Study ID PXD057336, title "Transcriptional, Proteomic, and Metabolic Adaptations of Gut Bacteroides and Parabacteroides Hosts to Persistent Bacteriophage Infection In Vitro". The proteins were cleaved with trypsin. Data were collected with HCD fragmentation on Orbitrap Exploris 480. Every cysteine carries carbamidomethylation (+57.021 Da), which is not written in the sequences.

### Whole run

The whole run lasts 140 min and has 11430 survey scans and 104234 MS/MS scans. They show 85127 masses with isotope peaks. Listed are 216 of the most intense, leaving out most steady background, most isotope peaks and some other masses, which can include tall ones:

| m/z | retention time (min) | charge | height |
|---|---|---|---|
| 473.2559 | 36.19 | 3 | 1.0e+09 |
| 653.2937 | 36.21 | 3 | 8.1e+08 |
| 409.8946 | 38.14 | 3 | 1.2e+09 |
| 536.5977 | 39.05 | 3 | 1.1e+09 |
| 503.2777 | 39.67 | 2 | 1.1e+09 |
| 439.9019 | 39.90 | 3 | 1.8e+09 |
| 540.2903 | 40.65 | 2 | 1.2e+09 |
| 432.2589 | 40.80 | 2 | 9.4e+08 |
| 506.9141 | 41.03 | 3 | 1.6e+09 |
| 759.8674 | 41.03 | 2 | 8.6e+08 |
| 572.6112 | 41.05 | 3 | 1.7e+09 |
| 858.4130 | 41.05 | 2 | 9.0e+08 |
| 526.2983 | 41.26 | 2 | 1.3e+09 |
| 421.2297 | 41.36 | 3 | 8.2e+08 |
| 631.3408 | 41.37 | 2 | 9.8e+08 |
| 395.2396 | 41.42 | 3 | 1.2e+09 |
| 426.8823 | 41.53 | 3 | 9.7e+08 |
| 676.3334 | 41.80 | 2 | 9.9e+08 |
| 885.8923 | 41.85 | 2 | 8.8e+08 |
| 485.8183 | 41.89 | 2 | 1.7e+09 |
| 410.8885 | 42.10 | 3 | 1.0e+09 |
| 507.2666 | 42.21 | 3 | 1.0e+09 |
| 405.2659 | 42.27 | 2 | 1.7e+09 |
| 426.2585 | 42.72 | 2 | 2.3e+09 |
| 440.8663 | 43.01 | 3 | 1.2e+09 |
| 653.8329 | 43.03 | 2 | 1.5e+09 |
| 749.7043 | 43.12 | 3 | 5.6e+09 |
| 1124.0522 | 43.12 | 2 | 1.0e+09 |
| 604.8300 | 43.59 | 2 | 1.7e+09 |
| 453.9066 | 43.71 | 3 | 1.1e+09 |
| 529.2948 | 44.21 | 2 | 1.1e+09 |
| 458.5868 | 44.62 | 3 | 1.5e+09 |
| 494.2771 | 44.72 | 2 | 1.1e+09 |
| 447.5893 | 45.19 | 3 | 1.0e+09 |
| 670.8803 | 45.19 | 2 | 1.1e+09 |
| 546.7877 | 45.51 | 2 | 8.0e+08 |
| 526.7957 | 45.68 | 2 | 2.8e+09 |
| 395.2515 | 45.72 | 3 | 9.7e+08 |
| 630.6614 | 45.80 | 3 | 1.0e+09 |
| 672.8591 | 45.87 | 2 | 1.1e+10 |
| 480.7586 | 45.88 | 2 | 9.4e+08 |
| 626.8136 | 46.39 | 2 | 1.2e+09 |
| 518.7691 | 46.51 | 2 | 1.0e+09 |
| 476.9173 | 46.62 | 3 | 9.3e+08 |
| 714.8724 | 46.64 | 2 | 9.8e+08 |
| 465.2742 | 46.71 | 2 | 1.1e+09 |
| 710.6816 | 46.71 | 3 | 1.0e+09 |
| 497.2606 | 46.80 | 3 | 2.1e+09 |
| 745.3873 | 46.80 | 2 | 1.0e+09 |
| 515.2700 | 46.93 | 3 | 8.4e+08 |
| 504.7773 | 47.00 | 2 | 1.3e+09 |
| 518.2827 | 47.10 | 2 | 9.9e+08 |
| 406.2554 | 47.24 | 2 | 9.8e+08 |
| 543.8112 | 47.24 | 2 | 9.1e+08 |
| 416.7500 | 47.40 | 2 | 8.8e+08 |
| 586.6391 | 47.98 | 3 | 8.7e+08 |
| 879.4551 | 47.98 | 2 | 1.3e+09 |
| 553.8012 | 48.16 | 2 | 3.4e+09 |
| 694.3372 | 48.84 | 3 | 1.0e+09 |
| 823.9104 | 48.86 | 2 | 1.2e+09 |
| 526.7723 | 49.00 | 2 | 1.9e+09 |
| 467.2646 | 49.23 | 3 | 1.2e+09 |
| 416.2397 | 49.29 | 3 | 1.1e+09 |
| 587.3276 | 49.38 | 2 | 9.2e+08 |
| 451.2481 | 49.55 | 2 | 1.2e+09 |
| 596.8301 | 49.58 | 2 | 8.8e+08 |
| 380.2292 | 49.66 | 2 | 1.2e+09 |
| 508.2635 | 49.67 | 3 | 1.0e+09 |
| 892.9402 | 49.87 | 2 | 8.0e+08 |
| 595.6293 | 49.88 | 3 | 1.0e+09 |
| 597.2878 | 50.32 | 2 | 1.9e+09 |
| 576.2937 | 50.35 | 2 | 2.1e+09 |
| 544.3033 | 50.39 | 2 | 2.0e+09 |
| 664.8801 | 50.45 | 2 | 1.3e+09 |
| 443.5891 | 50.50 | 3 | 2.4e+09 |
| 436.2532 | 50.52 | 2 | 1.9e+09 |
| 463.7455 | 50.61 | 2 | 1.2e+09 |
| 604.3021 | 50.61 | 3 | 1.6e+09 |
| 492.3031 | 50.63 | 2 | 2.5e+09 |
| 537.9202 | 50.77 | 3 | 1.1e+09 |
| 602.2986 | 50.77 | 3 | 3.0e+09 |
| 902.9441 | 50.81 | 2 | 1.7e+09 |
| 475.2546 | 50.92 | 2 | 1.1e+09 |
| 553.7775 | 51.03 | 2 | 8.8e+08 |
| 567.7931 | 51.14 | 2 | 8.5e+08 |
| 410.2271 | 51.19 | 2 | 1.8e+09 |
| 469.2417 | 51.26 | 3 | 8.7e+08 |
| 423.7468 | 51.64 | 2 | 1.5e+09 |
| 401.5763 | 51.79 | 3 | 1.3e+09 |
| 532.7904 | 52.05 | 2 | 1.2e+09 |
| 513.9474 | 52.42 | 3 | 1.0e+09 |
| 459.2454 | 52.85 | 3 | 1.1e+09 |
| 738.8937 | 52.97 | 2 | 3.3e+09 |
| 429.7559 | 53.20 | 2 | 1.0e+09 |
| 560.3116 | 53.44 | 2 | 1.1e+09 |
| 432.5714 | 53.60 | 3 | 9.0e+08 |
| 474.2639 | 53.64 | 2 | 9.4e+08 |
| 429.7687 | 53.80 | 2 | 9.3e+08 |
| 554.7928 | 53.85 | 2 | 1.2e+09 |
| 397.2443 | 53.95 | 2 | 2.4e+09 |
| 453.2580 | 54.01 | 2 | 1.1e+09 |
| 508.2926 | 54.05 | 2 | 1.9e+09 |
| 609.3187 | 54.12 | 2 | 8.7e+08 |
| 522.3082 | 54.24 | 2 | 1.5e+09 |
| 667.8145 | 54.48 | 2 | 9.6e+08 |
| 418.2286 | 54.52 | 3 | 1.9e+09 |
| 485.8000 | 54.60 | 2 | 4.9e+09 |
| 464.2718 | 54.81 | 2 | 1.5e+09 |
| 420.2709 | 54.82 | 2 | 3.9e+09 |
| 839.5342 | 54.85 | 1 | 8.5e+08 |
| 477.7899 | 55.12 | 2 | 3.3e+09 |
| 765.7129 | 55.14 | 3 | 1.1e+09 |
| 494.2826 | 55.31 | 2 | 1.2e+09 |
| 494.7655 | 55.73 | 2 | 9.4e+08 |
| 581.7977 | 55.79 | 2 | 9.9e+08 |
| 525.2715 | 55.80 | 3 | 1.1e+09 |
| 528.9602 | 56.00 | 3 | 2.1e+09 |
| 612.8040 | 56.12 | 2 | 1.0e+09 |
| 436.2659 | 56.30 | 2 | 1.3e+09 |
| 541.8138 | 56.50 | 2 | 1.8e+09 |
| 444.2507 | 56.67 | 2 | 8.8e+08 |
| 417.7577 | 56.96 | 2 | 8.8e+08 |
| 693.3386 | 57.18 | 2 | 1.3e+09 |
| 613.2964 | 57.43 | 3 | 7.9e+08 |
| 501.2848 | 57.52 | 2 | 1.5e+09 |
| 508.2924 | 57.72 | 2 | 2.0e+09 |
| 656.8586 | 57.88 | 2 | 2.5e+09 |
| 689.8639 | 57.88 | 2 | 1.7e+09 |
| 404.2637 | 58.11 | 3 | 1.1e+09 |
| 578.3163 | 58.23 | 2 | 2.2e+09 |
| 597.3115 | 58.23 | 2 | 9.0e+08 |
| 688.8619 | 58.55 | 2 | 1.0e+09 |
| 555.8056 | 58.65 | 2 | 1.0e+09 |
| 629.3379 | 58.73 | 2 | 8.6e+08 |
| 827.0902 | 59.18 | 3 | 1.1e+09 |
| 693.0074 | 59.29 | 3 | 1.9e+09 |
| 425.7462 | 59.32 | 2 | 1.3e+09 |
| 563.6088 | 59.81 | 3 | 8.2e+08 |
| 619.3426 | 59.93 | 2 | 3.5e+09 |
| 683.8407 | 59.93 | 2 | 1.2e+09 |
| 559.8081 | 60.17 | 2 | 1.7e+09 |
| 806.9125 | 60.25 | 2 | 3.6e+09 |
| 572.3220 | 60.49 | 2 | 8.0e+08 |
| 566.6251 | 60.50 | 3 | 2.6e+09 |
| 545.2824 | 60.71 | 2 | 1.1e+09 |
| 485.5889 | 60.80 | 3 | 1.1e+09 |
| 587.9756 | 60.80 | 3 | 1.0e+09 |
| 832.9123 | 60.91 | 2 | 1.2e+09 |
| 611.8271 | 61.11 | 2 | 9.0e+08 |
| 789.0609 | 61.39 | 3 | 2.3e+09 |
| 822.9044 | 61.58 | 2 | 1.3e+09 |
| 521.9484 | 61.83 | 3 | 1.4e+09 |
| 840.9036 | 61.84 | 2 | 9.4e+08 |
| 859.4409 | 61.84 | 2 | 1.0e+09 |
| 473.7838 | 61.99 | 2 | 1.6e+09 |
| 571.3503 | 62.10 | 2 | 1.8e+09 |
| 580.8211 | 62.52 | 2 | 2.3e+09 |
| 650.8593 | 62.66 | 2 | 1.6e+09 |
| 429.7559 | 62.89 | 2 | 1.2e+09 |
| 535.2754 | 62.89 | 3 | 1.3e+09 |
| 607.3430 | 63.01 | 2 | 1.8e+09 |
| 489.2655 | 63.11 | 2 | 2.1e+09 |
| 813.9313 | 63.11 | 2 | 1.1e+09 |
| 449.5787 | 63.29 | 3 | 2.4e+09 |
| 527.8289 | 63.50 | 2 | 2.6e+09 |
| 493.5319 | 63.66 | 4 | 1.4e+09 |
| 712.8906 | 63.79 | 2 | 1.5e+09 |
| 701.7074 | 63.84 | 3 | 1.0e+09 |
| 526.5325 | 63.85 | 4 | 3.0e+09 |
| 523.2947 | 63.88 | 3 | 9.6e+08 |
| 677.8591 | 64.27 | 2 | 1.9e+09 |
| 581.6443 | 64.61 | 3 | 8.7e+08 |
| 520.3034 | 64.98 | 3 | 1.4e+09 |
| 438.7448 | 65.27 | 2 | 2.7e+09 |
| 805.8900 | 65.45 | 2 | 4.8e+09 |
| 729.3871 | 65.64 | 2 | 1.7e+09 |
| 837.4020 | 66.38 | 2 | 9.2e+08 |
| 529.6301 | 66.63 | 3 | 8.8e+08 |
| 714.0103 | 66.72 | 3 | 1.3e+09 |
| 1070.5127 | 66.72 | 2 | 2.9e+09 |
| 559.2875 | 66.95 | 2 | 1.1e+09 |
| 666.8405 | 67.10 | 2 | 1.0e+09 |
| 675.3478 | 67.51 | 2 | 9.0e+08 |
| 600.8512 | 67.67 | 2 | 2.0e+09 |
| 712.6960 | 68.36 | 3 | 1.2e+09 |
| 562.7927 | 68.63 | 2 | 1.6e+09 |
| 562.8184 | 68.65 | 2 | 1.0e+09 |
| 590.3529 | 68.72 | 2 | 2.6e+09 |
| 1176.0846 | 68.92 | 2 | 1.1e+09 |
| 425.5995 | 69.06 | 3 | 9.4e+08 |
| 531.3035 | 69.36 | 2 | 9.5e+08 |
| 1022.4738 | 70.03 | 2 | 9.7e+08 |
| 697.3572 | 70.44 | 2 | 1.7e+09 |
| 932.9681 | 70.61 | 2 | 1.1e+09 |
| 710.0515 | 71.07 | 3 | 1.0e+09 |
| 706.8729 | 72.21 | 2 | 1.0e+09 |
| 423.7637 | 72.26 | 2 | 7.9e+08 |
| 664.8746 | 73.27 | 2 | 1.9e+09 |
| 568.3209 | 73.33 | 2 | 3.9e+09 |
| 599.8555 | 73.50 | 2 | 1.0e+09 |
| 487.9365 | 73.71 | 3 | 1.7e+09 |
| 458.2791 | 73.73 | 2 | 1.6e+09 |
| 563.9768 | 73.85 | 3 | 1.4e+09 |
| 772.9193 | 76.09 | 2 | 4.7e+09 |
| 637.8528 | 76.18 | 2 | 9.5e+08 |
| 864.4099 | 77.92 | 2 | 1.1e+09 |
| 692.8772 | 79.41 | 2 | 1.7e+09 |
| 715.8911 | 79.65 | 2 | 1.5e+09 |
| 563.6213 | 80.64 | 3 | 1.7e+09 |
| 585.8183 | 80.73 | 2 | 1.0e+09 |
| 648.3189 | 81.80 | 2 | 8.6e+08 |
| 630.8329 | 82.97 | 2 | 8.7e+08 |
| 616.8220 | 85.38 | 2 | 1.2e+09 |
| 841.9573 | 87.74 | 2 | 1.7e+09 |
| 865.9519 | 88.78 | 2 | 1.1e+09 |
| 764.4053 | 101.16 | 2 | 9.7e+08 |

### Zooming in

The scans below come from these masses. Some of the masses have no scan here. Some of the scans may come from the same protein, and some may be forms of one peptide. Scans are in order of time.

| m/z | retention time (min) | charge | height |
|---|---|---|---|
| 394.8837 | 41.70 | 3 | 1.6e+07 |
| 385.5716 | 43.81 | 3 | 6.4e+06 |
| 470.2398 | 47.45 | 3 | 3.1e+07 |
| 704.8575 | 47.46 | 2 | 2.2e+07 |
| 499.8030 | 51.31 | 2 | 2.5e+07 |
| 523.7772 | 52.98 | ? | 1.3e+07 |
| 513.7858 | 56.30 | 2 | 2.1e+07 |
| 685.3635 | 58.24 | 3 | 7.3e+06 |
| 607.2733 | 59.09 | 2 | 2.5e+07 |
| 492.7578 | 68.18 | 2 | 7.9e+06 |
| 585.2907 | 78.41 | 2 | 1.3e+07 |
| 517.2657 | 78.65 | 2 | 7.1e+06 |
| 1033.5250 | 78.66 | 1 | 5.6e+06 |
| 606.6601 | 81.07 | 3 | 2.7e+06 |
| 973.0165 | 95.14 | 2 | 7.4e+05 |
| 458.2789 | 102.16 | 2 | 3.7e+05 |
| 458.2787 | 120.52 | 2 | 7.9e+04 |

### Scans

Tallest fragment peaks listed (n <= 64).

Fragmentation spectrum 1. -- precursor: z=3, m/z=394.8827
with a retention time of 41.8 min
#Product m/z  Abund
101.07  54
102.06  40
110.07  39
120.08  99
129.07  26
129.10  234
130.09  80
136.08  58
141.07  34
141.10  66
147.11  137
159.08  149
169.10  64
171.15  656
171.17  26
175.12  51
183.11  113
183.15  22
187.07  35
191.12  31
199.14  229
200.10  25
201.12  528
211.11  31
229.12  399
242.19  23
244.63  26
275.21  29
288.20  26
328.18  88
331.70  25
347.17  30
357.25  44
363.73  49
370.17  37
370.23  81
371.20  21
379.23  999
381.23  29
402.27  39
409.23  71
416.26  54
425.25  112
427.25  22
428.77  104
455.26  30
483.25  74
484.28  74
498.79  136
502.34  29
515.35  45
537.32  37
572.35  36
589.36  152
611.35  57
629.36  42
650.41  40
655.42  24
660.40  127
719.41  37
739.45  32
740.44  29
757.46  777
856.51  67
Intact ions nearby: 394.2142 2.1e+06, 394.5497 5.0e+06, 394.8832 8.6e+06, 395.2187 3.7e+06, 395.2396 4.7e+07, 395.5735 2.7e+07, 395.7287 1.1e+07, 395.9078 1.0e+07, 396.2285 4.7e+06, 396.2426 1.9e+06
Marked peaks: y1 +R (175.12); y3 +PH (409.23); y4 +K (537.32); y5 +I (650.41); y7++ +AQ (425.25); y8++ +F (498.79); b2 +DA (187.07); y6-NH3++ (381.23); a2 (159.08); Imm-Q (101.07); Imm-H (110.07); Imm-F (120.08)
Assignment: DAFAQIKPHR - 65%; else other - 35%
Likely also present: VVEVPASNLKK, charge 3, m/z 395.24; its peaks: y1 (147.11); b2 (199.14); y2 (275.21); b3 (328.18); y4 (502.34); y5 (589.36); y6 (660.40); y7 (757.46)

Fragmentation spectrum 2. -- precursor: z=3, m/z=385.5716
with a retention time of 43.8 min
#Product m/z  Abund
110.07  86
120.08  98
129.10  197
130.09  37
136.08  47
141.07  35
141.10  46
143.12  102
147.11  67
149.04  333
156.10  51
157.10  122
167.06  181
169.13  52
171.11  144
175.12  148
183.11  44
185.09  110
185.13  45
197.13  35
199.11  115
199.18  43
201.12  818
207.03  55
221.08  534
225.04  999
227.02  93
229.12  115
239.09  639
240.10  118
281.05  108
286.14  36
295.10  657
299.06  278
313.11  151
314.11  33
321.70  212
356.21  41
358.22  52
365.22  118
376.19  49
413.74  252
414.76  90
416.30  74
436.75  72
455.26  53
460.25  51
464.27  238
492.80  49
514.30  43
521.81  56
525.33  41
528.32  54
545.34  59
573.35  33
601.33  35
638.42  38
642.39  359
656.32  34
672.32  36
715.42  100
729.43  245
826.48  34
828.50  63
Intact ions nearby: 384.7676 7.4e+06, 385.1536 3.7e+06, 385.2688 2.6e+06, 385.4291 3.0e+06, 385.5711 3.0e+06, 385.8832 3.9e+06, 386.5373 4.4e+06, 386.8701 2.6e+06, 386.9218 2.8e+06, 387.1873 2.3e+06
Marked peaks: y1 +R (175.12); y3 +LK (416.30); y6 +GNQ (715.42); y7 +L (828.50); y7++ (414.76); y9++ +GV (492.80); y10++ +A (528.32); b2 +VA (171.11); a2 (143.12)
Assignment: VAGVLGNQLKR - 90%

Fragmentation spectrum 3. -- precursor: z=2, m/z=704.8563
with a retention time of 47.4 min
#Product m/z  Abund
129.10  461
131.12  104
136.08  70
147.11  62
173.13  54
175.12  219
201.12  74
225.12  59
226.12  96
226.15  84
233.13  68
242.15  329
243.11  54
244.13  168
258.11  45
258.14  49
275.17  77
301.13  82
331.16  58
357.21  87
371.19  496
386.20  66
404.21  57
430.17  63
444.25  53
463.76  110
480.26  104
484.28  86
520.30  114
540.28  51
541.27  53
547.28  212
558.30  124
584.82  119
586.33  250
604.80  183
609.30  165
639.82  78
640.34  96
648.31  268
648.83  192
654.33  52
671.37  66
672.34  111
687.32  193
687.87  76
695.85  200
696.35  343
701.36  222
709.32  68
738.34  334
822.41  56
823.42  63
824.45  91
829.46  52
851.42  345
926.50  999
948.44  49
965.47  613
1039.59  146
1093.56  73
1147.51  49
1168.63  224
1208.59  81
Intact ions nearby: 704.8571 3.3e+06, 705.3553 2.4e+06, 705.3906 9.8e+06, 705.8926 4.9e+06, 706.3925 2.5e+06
Marked peaks: y1 +R (175.12); y4 +YAA (480.26); y5 +E (609.30); y6 +E (738.34); y7 +L (851.42); y8 +N (965.47); y9 +K (1093.56); y9++ (547.28); y10 +D (1208.59); y10++ (604.80); y11++ +S (648.31); b2 +LS (201.12); b4 +DK (444.25); b6 +NL (671.37); y8-NH3 (948.44); b5-H2O (540.28); a2 (173.13); precursor-H2O++ (695.85); precursor-NH3++ (696.35); internal-SDK (331.16); Imm-Y (136.08)
Assignment: LSDKNLEEYAAR - 99%

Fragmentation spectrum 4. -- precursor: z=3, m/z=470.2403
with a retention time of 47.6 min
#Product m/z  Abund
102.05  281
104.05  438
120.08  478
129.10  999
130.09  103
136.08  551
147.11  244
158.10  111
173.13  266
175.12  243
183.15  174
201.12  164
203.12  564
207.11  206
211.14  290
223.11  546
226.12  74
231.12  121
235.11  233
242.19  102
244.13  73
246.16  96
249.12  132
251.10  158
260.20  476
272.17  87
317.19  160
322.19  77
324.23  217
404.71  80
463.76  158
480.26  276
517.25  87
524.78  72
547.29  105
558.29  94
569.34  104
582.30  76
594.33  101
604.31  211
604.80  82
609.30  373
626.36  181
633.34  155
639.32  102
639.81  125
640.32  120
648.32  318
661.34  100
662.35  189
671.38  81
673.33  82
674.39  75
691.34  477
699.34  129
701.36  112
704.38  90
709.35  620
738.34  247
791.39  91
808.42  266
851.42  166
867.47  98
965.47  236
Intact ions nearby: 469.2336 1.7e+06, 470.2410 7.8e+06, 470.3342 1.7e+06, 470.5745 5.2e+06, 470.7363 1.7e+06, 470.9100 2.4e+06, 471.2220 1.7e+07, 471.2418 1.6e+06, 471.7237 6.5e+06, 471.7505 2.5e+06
Same neutral mass as scan 3, at another charge and at about the same time. Recurring here: that scan's y4, y5, y6, y7, y8, y9++, y10++ and y11++.
Marked peaks: y1 +R (175.12); y2 +A (246.16); y3 +A (317.19); y4 +Y (480.26); y5 +E (609.30); y6 +E (738.34); y7 +L (851.42); y8 +N (965.47); y9++ +K (547.29); y10++ +D (604.80); y11++ +S (648.32); b2 +LS (201.12); b5 +DKN (558.29); b6 +L (671.38); y11-H2O++ (639.32); y11-NH3++ (639.81); a2 (173.13); Imm-E (102.05); Imm-Y (136.08)
Assignment: LSDKNLEEYAAR - 99%

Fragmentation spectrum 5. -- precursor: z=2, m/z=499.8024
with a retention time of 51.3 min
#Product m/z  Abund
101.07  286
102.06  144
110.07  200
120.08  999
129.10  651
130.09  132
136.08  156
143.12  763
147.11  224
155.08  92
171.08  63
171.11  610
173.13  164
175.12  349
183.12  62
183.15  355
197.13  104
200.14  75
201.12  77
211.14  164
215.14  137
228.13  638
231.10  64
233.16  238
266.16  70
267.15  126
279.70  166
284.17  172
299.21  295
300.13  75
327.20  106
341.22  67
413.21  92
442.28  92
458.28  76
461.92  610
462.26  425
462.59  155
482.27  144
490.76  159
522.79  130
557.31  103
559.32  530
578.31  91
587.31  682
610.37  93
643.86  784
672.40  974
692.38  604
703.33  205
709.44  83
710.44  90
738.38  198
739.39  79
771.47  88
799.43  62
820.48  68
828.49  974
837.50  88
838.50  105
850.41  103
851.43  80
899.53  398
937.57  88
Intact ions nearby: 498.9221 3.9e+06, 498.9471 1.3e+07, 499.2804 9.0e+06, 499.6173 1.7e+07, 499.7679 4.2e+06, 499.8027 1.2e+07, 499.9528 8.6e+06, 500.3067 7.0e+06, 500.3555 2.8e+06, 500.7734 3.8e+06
Compared with scan 2, this peptide measures about 156.10 Da lighter. Recurring here: scan 2's b2. Shifted by that mass: scan 2's y6 to 559.32 (y5 here), y7 to 672.40 (y6 here).
Marked peaks: y1 +K (147.11); y5 (559.32); y6 +L (672.40); y7 +V (771.47); y8 +G (828.49); y9 +A (899.53); b2 +VA (171.11); b3 +G (228.13); b4 +V (327.20); y1-H2O (129.10); y1-NH3 (130.09); a2 (143.12); a3 (200.14); a4 (299.21); internal-AGVL (341.22); internal-LGNQ (413.21); Imm-Q (101.07)
Assignment: VAGVLGNQLK - 99%

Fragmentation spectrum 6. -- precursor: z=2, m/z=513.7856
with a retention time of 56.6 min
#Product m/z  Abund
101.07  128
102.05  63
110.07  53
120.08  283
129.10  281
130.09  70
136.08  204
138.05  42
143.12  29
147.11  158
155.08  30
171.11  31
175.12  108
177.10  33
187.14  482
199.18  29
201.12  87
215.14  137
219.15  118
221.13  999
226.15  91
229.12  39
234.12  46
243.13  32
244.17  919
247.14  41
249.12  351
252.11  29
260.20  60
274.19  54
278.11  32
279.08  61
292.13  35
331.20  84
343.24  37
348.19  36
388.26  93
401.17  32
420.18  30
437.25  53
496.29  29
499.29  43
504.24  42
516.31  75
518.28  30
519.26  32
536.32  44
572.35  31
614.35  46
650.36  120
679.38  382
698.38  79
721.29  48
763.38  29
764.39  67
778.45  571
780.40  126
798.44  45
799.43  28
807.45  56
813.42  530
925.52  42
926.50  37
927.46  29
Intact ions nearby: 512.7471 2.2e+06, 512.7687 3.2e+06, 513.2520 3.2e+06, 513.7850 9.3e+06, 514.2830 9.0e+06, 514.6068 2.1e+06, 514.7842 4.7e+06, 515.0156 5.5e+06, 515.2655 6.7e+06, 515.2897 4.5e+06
Marked peaks: y1 +K (147.11); y2 +L (260.20); y4 +GA (388.26); y5 +Q (516.31); y6 +Y (679.38); y7 +V (778.45); y8 +F (925.52); b2 +TF (249.12); b3 +V (348.19); y1-H2O (129.10); y1-NH3 (130.09); y5-NH3 (499.29); a2 (221.13); internal-FV-CO (219.15); internal-FV (247.14); internal-YQ (292.13); Imm-Q (101.07); Imm-F (120.08); Imm-Y (136.08)
Assignment: TFVYQGALK - 99%

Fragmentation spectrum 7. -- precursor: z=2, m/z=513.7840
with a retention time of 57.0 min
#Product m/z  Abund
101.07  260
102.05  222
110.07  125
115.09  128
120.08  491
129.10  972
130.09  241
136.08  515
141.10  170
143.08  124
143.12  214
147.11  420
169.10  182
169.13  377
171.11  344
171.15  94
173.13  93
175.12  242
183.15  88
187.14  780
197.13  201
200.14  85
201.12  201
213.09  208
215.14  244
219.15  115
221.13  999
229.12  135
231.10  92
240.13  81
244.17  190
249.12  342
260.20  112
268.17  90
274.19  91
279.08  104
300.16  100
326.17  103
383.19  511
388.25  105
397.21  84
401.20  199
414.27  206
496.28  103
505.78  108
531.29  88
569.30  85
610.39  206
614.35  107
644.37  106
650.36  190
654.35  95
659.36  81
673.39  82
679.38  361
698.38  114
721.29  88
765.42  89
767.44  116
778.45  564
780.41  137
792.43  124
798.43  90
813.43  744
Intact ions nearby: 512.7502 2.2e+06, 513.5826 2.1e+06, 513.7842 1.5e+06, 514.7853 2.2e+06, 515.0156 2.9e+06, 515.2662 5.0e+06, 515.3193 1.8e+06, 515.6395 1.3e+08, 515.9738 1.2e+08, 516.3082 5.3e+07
The same precursor as scan 6 and at about the same time. Shared peaks include scan 6's b2, y1, y2, y4, y6 and y7.
Marked peaks: y1 +K (147.11); y2 +L (260.20); y4 +GA (388.25); y6 +YQ (679.38); y7 +V (778.45); b2 +TF (249.12); y1-H2O (129.10); y1-NH3 (130.09); a2 (221.13); Imm-Q (101.07); Imm-F (120.08); Imm-Y (136.08)
Assignment: TFVYQGALK - 99%

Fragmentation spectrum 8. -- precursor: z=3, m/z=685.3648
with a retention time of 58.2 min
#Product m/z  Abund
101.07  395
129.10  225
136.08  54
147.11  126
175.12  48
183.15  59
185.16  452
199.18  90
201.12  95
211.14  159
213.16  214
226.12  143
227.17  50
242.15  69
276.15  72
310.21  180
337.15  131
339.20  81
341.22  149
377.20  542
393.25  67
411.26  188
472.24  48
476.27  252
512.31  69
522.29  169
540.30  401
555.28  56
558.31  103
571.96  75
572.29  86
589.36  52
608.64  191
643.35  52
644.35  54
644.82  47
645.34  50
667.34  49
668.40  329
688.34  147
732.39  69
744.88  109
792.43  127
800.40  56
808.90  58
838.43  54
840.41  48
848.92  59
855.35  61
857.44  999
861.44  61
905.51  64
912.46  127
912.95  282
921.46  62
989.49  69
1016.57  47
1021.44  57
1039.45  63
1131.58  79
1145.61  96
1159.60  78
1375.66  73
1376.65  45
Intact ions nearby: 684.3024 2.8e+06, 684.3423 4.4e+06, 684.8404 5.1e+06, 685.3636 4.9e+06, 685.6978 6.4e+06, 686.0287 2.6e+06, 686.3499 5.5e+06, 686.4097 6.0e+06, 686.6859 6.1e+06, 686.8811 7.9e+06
Marked peaks: y1 +K (147.11); y2 +E (276.15); y6 (732.39); y7 +E (861.44); y8 +Q (989.49); y10 +GI (1159.60); y11++ +E (644.82); y12 +S (1375.66); y12++ (688.34); y13++ +L (744.88); y14++ +Q (808.90); y15++ +P (857.44); y15+++ (571.96); y16++ +Q (921.46); b2 +VI (213.16); b3 +Q (341.22); y1-H2O (129.10); y14-NH3++ (800.40); y15-NH3++ (848.92); y16-H2O++ (912.46); y16-NH3++ (912.95); a2 (185.16); internal-IQP (339.20); internal-PQLSE (555.28); Imm-Q (101.07); y15+++ 13C (572.29)
Assignment: VIQPQLSEGIQEAEKQEK - 99%

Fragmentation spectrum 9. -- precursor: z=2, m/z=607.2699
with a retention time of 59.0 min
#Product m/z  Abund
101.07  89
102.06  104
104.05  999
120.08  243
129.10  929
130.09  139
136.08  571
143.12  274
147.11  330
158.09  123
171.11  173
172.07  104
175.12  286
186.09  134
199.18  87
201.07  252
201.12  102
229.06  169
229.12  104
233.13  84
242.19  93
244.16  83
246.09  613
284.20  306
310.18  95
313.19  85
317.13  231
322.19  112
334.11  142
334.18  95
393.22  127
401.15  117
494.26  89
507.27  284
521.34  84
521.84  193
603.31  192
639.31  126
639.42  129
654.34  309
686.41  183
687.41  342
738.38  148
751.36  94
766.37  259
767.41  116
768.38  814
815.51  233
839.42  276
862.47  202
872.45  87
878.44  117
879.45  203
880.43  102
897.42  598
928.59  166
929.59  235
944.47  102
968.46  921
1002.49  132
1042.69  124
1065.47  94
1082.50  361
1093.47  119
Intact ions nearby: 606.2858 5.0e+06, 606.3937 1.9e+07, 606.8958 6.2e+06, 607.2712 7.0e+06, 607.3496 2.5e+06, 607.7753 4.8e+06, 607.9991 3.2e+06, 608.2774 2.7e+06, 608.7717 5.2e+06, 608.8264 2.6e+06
Marked peaks: y1 +R (175.12); y2 +F (322.19); y3 +A (393.22); y4 +N (507.27); y5 +F (654.34); y6 +N (768.38); y7 +E (897.42); y8 +A (968.46); y9 +N (1082.50); b2 +MN (246.09); b3 +A (317.13); y1-NH3 (158.09); y6-NH3 (751.36); y9-NH3 (1065.47); b2-NH3 (229.06); internal-NA (186.09); Imm-E (102.06); Imm-M (104.05); Imm-F (120.08)
Assignment: MNAENFNAFR - 90%

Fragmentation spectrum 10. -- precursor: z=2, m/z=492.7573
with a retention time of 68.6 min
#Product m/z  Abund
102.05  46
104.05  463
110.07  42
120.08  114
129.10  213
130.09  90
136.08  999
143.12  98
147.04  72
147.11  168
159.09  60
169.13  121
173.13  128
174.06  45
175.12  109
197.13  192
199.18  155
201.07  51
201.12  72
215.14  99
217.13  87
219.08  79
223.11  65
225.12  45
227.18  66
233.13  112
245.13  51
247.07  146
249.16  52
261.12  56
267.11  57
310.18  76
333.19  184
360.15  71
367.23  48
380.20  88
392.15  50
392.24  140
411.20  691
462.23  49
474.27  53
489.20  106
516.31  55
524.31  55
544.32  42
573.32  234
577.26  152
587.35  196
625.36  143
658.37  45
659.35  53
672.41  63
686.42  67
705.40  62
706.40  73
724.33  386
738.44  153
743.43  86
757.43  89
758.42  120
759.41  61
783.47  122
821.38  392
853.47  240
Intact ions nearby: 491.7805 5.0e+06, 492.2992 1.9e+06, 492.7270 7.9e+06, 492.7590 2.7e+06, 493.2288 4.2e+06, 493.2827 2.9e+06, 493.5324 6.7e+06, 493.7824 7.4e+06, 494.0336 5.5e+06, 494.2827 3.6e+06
Marked peaks: y1 +K (147.11); y2 +Y (310.18); y4 +TL (524.31); y5 +T (625.36); y6 +I (738.44); y7 +D (853.47); b2 +MD (247.07); b3 +I (360.15); y1-H2O (129.10); y1-NH3 (130.09); a2 (219.08); Imm-M (104.05); Imm-Y (136.08)
Assignment: MDITTLYK - 99%
Likely also present: SIPVILEGR, charge 2, m/z 492.30; its peaks: y1 (175.12); b2 (201.12); y4 (474.27); y5 (587.35); y6 (686.42); y7 (783.47)

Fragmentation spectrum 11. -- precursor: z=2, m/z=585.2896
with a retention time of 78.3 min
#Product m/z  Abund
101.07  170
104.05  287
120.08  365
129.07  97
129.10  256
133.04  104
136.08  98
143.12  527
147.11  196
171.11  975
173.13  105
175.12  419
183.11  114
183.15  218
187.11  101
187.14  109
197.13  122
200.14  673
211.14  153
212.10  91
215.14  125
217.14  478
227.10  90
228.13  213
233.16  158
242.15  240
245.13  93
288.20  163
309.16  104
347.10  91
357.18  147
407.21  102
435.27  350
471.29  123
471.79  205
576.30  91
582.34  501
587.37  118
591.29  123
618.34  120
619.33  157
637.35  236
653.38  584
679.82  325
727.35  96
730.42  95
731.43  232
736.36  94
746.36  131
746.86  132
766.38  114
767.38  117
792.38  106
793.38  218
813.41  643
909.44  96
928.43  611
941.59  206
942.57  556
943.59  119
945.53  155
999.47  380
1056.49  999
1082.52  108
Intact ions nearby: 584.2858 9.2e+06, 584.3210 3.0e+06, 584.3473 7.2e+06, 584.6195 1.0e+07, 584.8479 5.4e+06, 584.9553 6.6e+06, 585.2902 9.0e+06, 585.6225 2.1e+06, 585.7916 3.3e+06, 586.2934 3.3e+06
Marked peaks: y1 +R (175.12); y2 +I (288.20); y3 +F (435.27); y4 +F (582.34); y5 +A (653.38); y6 +C (813.41); y6++ (407.21); y7 +D (928.43); y8 +A (999.47); y9 +G (1056.49); b2 +LG (171.11); b3 +A (242.15); b4 +D (357.18); a2 (143.12); internal-GA-CO (101.07); internal-GA (129.07); internal-ADC (347.10); Imm-F (120.08); Imm-C(cam) (133.04)
Assignment: LGADCAFFIR - 99%

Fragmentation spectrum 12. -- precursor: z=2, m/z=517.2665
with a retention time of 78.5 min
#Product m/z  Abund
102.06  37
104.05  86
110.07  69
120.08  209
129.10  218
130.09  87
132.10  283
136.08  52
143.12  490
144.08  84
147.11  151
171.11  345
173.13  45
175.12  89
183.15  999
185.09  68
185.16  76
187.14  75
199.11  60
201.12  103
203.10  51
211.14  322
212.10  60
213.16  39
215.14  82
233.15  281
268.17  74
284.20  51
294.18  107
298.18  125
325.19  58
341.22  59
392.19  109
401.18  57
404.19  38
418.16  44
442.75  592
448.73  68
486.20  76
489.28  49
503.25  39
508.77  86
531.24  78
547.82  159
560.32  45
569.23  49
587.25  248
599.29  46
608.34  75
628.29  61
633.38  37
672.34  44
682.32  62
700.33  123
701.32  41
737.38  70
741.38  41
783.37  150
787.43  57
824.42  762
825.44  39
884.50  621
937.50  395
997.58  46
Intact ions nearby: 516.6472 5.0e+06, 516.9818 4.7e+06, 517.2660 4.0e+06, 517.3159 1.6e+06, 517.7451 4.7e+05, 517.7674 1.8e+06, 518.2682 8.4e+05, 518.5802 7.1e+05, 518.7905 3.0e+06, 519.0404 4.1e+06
Marked peaks: y1 +I (132.10); y2 +T (233.15); b2 +TP (199.11); b4 +MA (401.18); b6 +GE (587.25); b7 +I (700.33); y2-H2O (215.14); b6-H2O (569.23); b7-H2O (682.32); b8-H2O (783.37); a2 (171.11); a7 (672.34); Imm-E (102.06); Imm-M (104.05)
Assignment: TPMAGEITTI - 99%
Likely also present: AVLGLPIPNIKQER, charge 3, m/z 516.65; its peaks: y1 (175.12); b3 (284.20); b4 (341.22); y7 (884.50); y8 (997.58)

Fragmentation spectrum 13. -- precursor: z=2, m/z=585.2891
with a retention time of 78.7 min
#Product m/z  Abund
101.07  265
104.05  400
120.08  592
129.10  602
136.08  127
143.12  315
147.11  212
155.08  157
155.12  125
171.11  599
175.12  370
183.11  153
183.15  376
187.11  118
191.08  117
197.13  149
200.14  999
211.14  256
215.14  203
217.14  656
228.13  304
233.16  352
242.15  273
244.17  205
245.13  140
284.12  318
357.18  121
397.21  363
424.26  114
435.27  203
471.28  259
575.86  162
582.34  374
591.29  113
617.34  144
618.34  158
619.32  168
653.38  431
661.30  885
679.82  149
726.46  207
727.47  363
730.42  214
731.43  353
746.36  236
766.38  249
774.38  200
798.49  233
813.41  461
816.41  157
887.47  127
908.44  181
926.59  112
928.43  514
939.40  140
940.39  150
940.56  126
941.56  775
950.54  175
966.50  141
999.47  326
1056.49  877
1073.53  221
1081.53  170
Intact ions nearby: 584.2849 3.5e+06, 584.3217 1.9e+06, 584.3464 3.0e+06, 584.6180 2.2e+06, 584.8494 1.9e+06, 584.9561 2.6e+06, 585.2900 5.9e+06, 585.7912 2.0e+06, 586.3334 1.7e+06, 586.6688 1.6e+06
The same precursor as scan 11 and at about the same time. Shared peaks include that scan's y1, y3, y4, y5, y6, y7, y8 and y9.
Marked peaks: y1 +R (175.12); y3 +FI (435.27); y4 +F (582.34); y5 +A (653.38); y6 +C (813.41); y7 +D (928.43); y8 +A (999.47); y9 +G (1056.49); b2 +LG (171.11); b3 +A (242.15); b4 +D (357.18); a2 (143.12); Imm-F (120.08)
Assignment: LGADCAFFIR - 90%

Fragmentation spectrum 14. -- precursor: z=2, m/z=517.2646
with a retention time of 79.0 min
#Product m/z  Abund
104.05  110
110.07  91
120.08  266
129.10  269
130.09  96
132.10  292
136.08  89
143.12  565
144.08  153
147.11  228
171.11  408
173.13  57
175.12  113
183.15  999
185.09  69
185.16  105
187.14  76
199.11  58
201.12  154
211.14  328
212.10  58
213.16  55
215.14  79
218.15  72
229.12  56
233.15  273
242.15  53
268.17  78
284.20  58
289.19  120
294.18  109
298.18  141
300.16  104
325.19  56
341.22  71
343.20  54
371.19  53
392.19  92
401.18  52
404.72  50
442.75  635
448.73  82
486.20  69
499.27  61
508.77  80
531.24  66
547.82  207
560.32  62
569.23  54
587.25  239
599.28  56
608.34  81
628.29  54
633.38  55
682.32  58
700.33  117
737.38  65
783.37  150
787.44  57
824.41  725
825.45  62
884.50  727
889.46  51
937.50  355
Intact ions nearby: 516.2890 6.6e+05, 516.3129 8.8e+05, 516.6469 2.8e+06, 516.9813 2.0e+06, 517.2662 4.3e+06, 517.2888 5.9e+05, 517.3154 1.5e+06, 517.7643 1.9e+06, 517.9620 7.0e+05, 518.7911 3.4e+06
The same precursor as scan 12 and at about the same time. Shared peaks include that scan's b2, b4, b6, b7, y1 and y2.
Marked peaks: y1 +I (132.10); y2 +T (233.15); b2 +TP (199.11); b4 +MA (401.18); b6 +GE (587.25); b7 +I (700.33); y2-H2O (215.14); b7-H2O (682.32); b8-H2O (783.37); a2 (171.11); Imm-M (104.05)
Assignment: TPMAGEITTI - 99%
Likely also present: AVLGLPIPNIKQER, charge 3, m/z 516.65; its peaks: y1 (175.12); b3 (284.20); b4 (341.22); y4 (560.32); y6 (787.44); y7 (884.50)

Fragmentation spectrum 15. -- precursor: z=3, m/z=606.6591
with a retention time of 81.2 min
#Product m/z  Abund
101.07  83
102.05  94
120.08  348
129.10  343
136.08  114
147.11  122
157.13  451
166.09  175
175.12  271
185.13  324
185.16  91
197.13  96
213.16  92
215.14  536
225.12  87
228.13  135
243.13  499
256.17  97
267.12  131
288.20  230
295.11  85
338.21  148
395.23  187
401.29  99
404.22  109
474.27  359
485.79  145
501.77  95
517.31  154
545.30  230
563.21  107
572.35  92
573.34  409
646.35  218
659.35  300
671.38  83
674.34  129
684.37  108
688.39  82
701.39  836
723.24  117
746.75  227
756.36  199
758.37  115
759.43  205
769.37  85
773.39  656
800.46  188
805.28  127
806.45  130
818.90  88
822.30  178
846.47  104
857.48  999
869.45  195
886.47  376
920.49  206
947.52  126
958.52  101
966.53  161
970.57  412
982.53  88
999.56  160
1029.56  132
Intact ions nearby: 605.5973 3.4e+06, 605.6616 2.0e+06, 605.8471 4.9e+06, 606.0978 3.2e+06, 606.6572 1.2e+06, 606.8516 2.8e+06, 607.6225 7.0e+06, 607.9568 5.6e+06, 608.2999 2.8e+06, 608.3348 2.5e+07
Marked peaks: y1 +R (175.12); y4 +ASA (404.22); y5 +I (517.31); y6 +E (646.35); y7 +L (759.43); y8 +S (846.47); y9 +T (947.52); y9++ (474.27); b7 (758.37); Imm-E (102.05)
Assignment: TDGKENLLTSLEIASAR - 90%
Likely also present: ELLGVQGDLLR, charge 2, m/z 606.85; its peaks: b2 (243.13); y2 (288.20); y3 (401.29); y5 (573.34); y6 (701.39); y7 (800.46); y8 (857.48); y9 (970.57)

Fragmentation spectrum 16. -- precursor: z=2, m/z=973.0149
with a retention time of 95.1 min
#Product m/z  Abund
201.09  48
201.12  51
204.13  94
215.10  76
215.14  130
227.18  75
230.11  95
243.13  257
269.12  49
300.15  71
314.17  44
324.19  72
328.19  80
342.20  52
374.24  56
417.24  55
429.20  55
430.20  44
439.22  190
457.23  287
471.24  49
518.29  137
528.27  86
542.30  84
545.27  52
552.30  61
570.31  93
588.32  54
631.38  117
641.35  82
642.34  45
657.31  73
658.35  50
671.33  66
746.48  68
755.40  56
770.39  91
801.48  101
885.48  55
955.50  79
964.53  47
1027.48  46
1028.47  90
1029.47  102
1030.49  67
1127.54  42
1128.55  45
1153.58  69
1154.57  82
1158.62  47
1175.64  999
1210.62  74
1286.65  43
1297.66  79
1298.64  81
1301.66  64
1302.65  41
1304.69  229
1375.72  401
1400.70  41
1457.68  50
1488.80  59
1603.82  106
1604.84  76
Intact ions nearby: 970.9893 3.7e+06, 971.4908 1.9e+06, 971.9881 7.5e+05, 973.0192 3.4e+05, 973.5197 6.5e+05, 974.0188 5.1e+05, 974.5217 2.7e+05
Marked peaks: y2 +GK (204.13); y4 +NV (417.24); y5 +T (518.29); y6 +I (631.38); y8 +GI (801.48); y11 +PNY (1175.64); y11++ (588.32); y12 +E (1304.69); y13 +A (1375.72); y14 +I (1488.80); y15 +D (1603.82); b2 +EL (243.13); b3 +V (342.20); b4 +D (457.23); b5 +I (570.31); b6 +A (641.35); b7 +E (770.39); y11-NH3 (1158.62); b3-H2O (324.19); b4-H2O (439.22); b5-H2O (552.30); a2 (215.14); internal-AE (201.09); internal-VD (215.10); internal-II (227.18); internal-DIA (300.15); internal-IAE (314.17); internal-LVD (328.19); internal-DIAE (429.20); internal-PNYGI (545.27)
Assignment: ELVDIAEPNYGIITNVGK - 99%

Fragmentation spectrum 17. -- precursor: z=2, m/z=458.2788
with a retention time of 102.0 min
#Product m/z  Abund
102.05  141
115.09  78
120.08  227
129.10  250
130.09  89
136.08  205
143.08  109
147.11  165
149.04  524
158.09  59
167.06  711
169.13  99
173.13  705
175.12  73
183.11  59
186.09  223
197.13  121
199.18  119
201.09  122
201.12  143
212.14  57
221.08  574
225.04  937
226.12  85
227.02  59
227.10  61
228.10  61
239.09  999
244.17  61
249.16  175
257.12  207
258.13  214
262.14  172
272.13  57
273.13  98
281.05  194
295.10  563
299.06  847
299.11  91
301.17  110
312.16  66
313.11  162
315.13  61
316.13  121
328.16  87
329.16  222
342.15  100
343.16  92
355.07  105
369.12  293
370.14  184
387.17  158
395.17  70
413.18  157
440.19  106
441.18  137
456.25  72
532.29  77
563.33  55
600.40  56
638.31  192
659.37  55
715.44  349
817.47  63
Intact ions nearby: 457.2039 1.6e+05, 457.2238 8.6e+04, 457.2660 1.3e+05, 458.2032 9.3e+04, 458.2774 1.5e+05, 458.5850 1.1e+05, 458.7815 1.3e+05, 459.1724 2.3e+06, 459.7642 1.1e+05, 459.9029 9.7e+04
Marked peaks: y1 +K (147.11); y4++ +NLL (244.17); y5 +I (600.40); y6 +D (715.44); b2 +SI (201.12); y1-H2O (129.10); y1-NH3 (130.09); b2-H2O (183.11); a2 (173.13)
Assignment: SIDINLLK - 65%; else other - 35%

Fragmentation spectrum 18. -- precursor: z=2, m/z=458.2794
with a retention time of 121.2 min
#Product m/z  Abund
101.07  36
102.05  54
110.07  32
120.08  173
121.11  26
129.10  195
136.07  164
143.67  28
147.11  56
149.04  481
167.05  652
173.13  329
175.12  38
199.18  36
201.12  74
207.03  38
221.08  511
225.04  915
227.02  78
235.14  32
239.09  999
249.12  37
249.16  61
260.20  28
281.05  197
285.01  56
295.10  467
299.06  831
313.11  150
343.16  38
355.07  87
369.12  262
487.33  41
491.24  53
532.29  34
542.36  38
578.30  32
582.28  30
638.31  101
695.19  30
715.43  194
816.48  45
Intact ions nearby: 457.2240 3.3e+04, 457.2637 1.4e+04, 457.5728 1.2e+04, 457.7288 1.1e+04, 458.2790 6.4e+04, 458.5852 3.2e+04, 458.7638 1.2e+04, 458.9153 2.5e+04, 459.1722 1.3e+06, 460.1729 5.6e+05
Marked peaks: y1 +K (147.11); y2 +L (260.20); y6 (715.43); b2 +SI (201.12); y1-H2O (129.10); a2 (173.13)
Assignment: SIDINLLK - 60%; else other - 40%

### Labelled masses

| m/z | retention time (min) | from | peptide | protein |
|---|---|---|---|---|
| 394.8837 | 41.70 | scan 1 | DAFAQIKPHR (uncertain) | ispE, if the peptide is right |
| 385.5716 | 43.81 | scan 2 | VAGVLGNQLKR | BT_2092 |
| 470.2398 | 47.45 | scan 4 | LSDKNLEEYAAR | ispE |
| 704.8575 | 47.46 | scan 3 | LSDKNLEEYAAR | ispE |
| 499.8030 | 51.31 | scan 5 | VAGVLGNQLK | BT_2092 |
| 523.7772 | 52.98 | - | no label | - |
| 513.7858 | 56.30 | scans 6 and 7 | TFVYQGALK | ispE |
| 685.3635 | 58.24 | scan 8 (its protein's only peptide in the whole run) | VIQPQLSEGIQEAEKQEK | Helix-turn-helix domain-containing protein (A0A3E4KWF3) (rests on one peptide) |
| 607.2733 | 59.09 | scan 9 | MNAENFNAFR | asparaginase (A0A6N2R2B8) |
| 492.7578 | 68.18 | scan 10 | MDITTLYK | murF |
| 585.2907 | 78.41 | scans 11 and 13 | LGADCAFFIR | ispE |
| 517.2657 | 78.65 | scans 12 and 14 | TPMAGEITTI | asparaginase (A0A6N2R2B8) |
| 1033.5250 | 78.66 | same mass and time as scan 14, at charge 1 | TPMAGEITTI | asparaginase (A0A6N2R2B8) |
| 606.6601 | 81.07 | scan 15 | TDGKENLLTSLEIASAR | asparaginase (A0A6N2R2B8) |
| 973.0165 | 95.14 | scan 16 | ELVDIAEPNYGIITNVGK | murF |
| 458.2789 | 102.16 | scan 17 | SIDINLLK (uncertain) | rplM, if the peptide is right |
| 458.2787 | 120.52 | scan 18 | SIDINLLK (uncertain) | rplM, if the peptide is right |

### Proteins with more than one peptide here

- Scans 2 and 5: 2 peptides of Uncharacterized transporter BT_2092 (BT_2092, Q8A5Z4, Bacteroides thetaiotaomicron). These scans cover residues 360-370 of its 554 residues.
- Scans 3, 4, 6, 7, 11 and 13: 3 peptides of 4-diphosphocytidyl-2-C-methyl-D-erythritol kinase (ispE, A0A6N2SG14, Bacteroides intestinalis). These scans cover residues 121-142 and 268-276 of its 276 residues. Scan 1 may belong here too.
- Scans 9, 12, 14 and 15: 3 peptides of asparaginase (ansA_1, A0A6N2R2B8, Bacteroides intestinalis). These scans cover residues 129-145, 173-182 and 339-348 of its 348 residues.
- Scans 10 and 16: 2 peptides of UDP-N-acetylmuramoyl-tripeptide--D-alanyl-D-alanine ligase (murF, A0AAQ0LK29, Bacteroides intestinalis). These scans cover residues 1-8 and 161-178 of its 432 residues.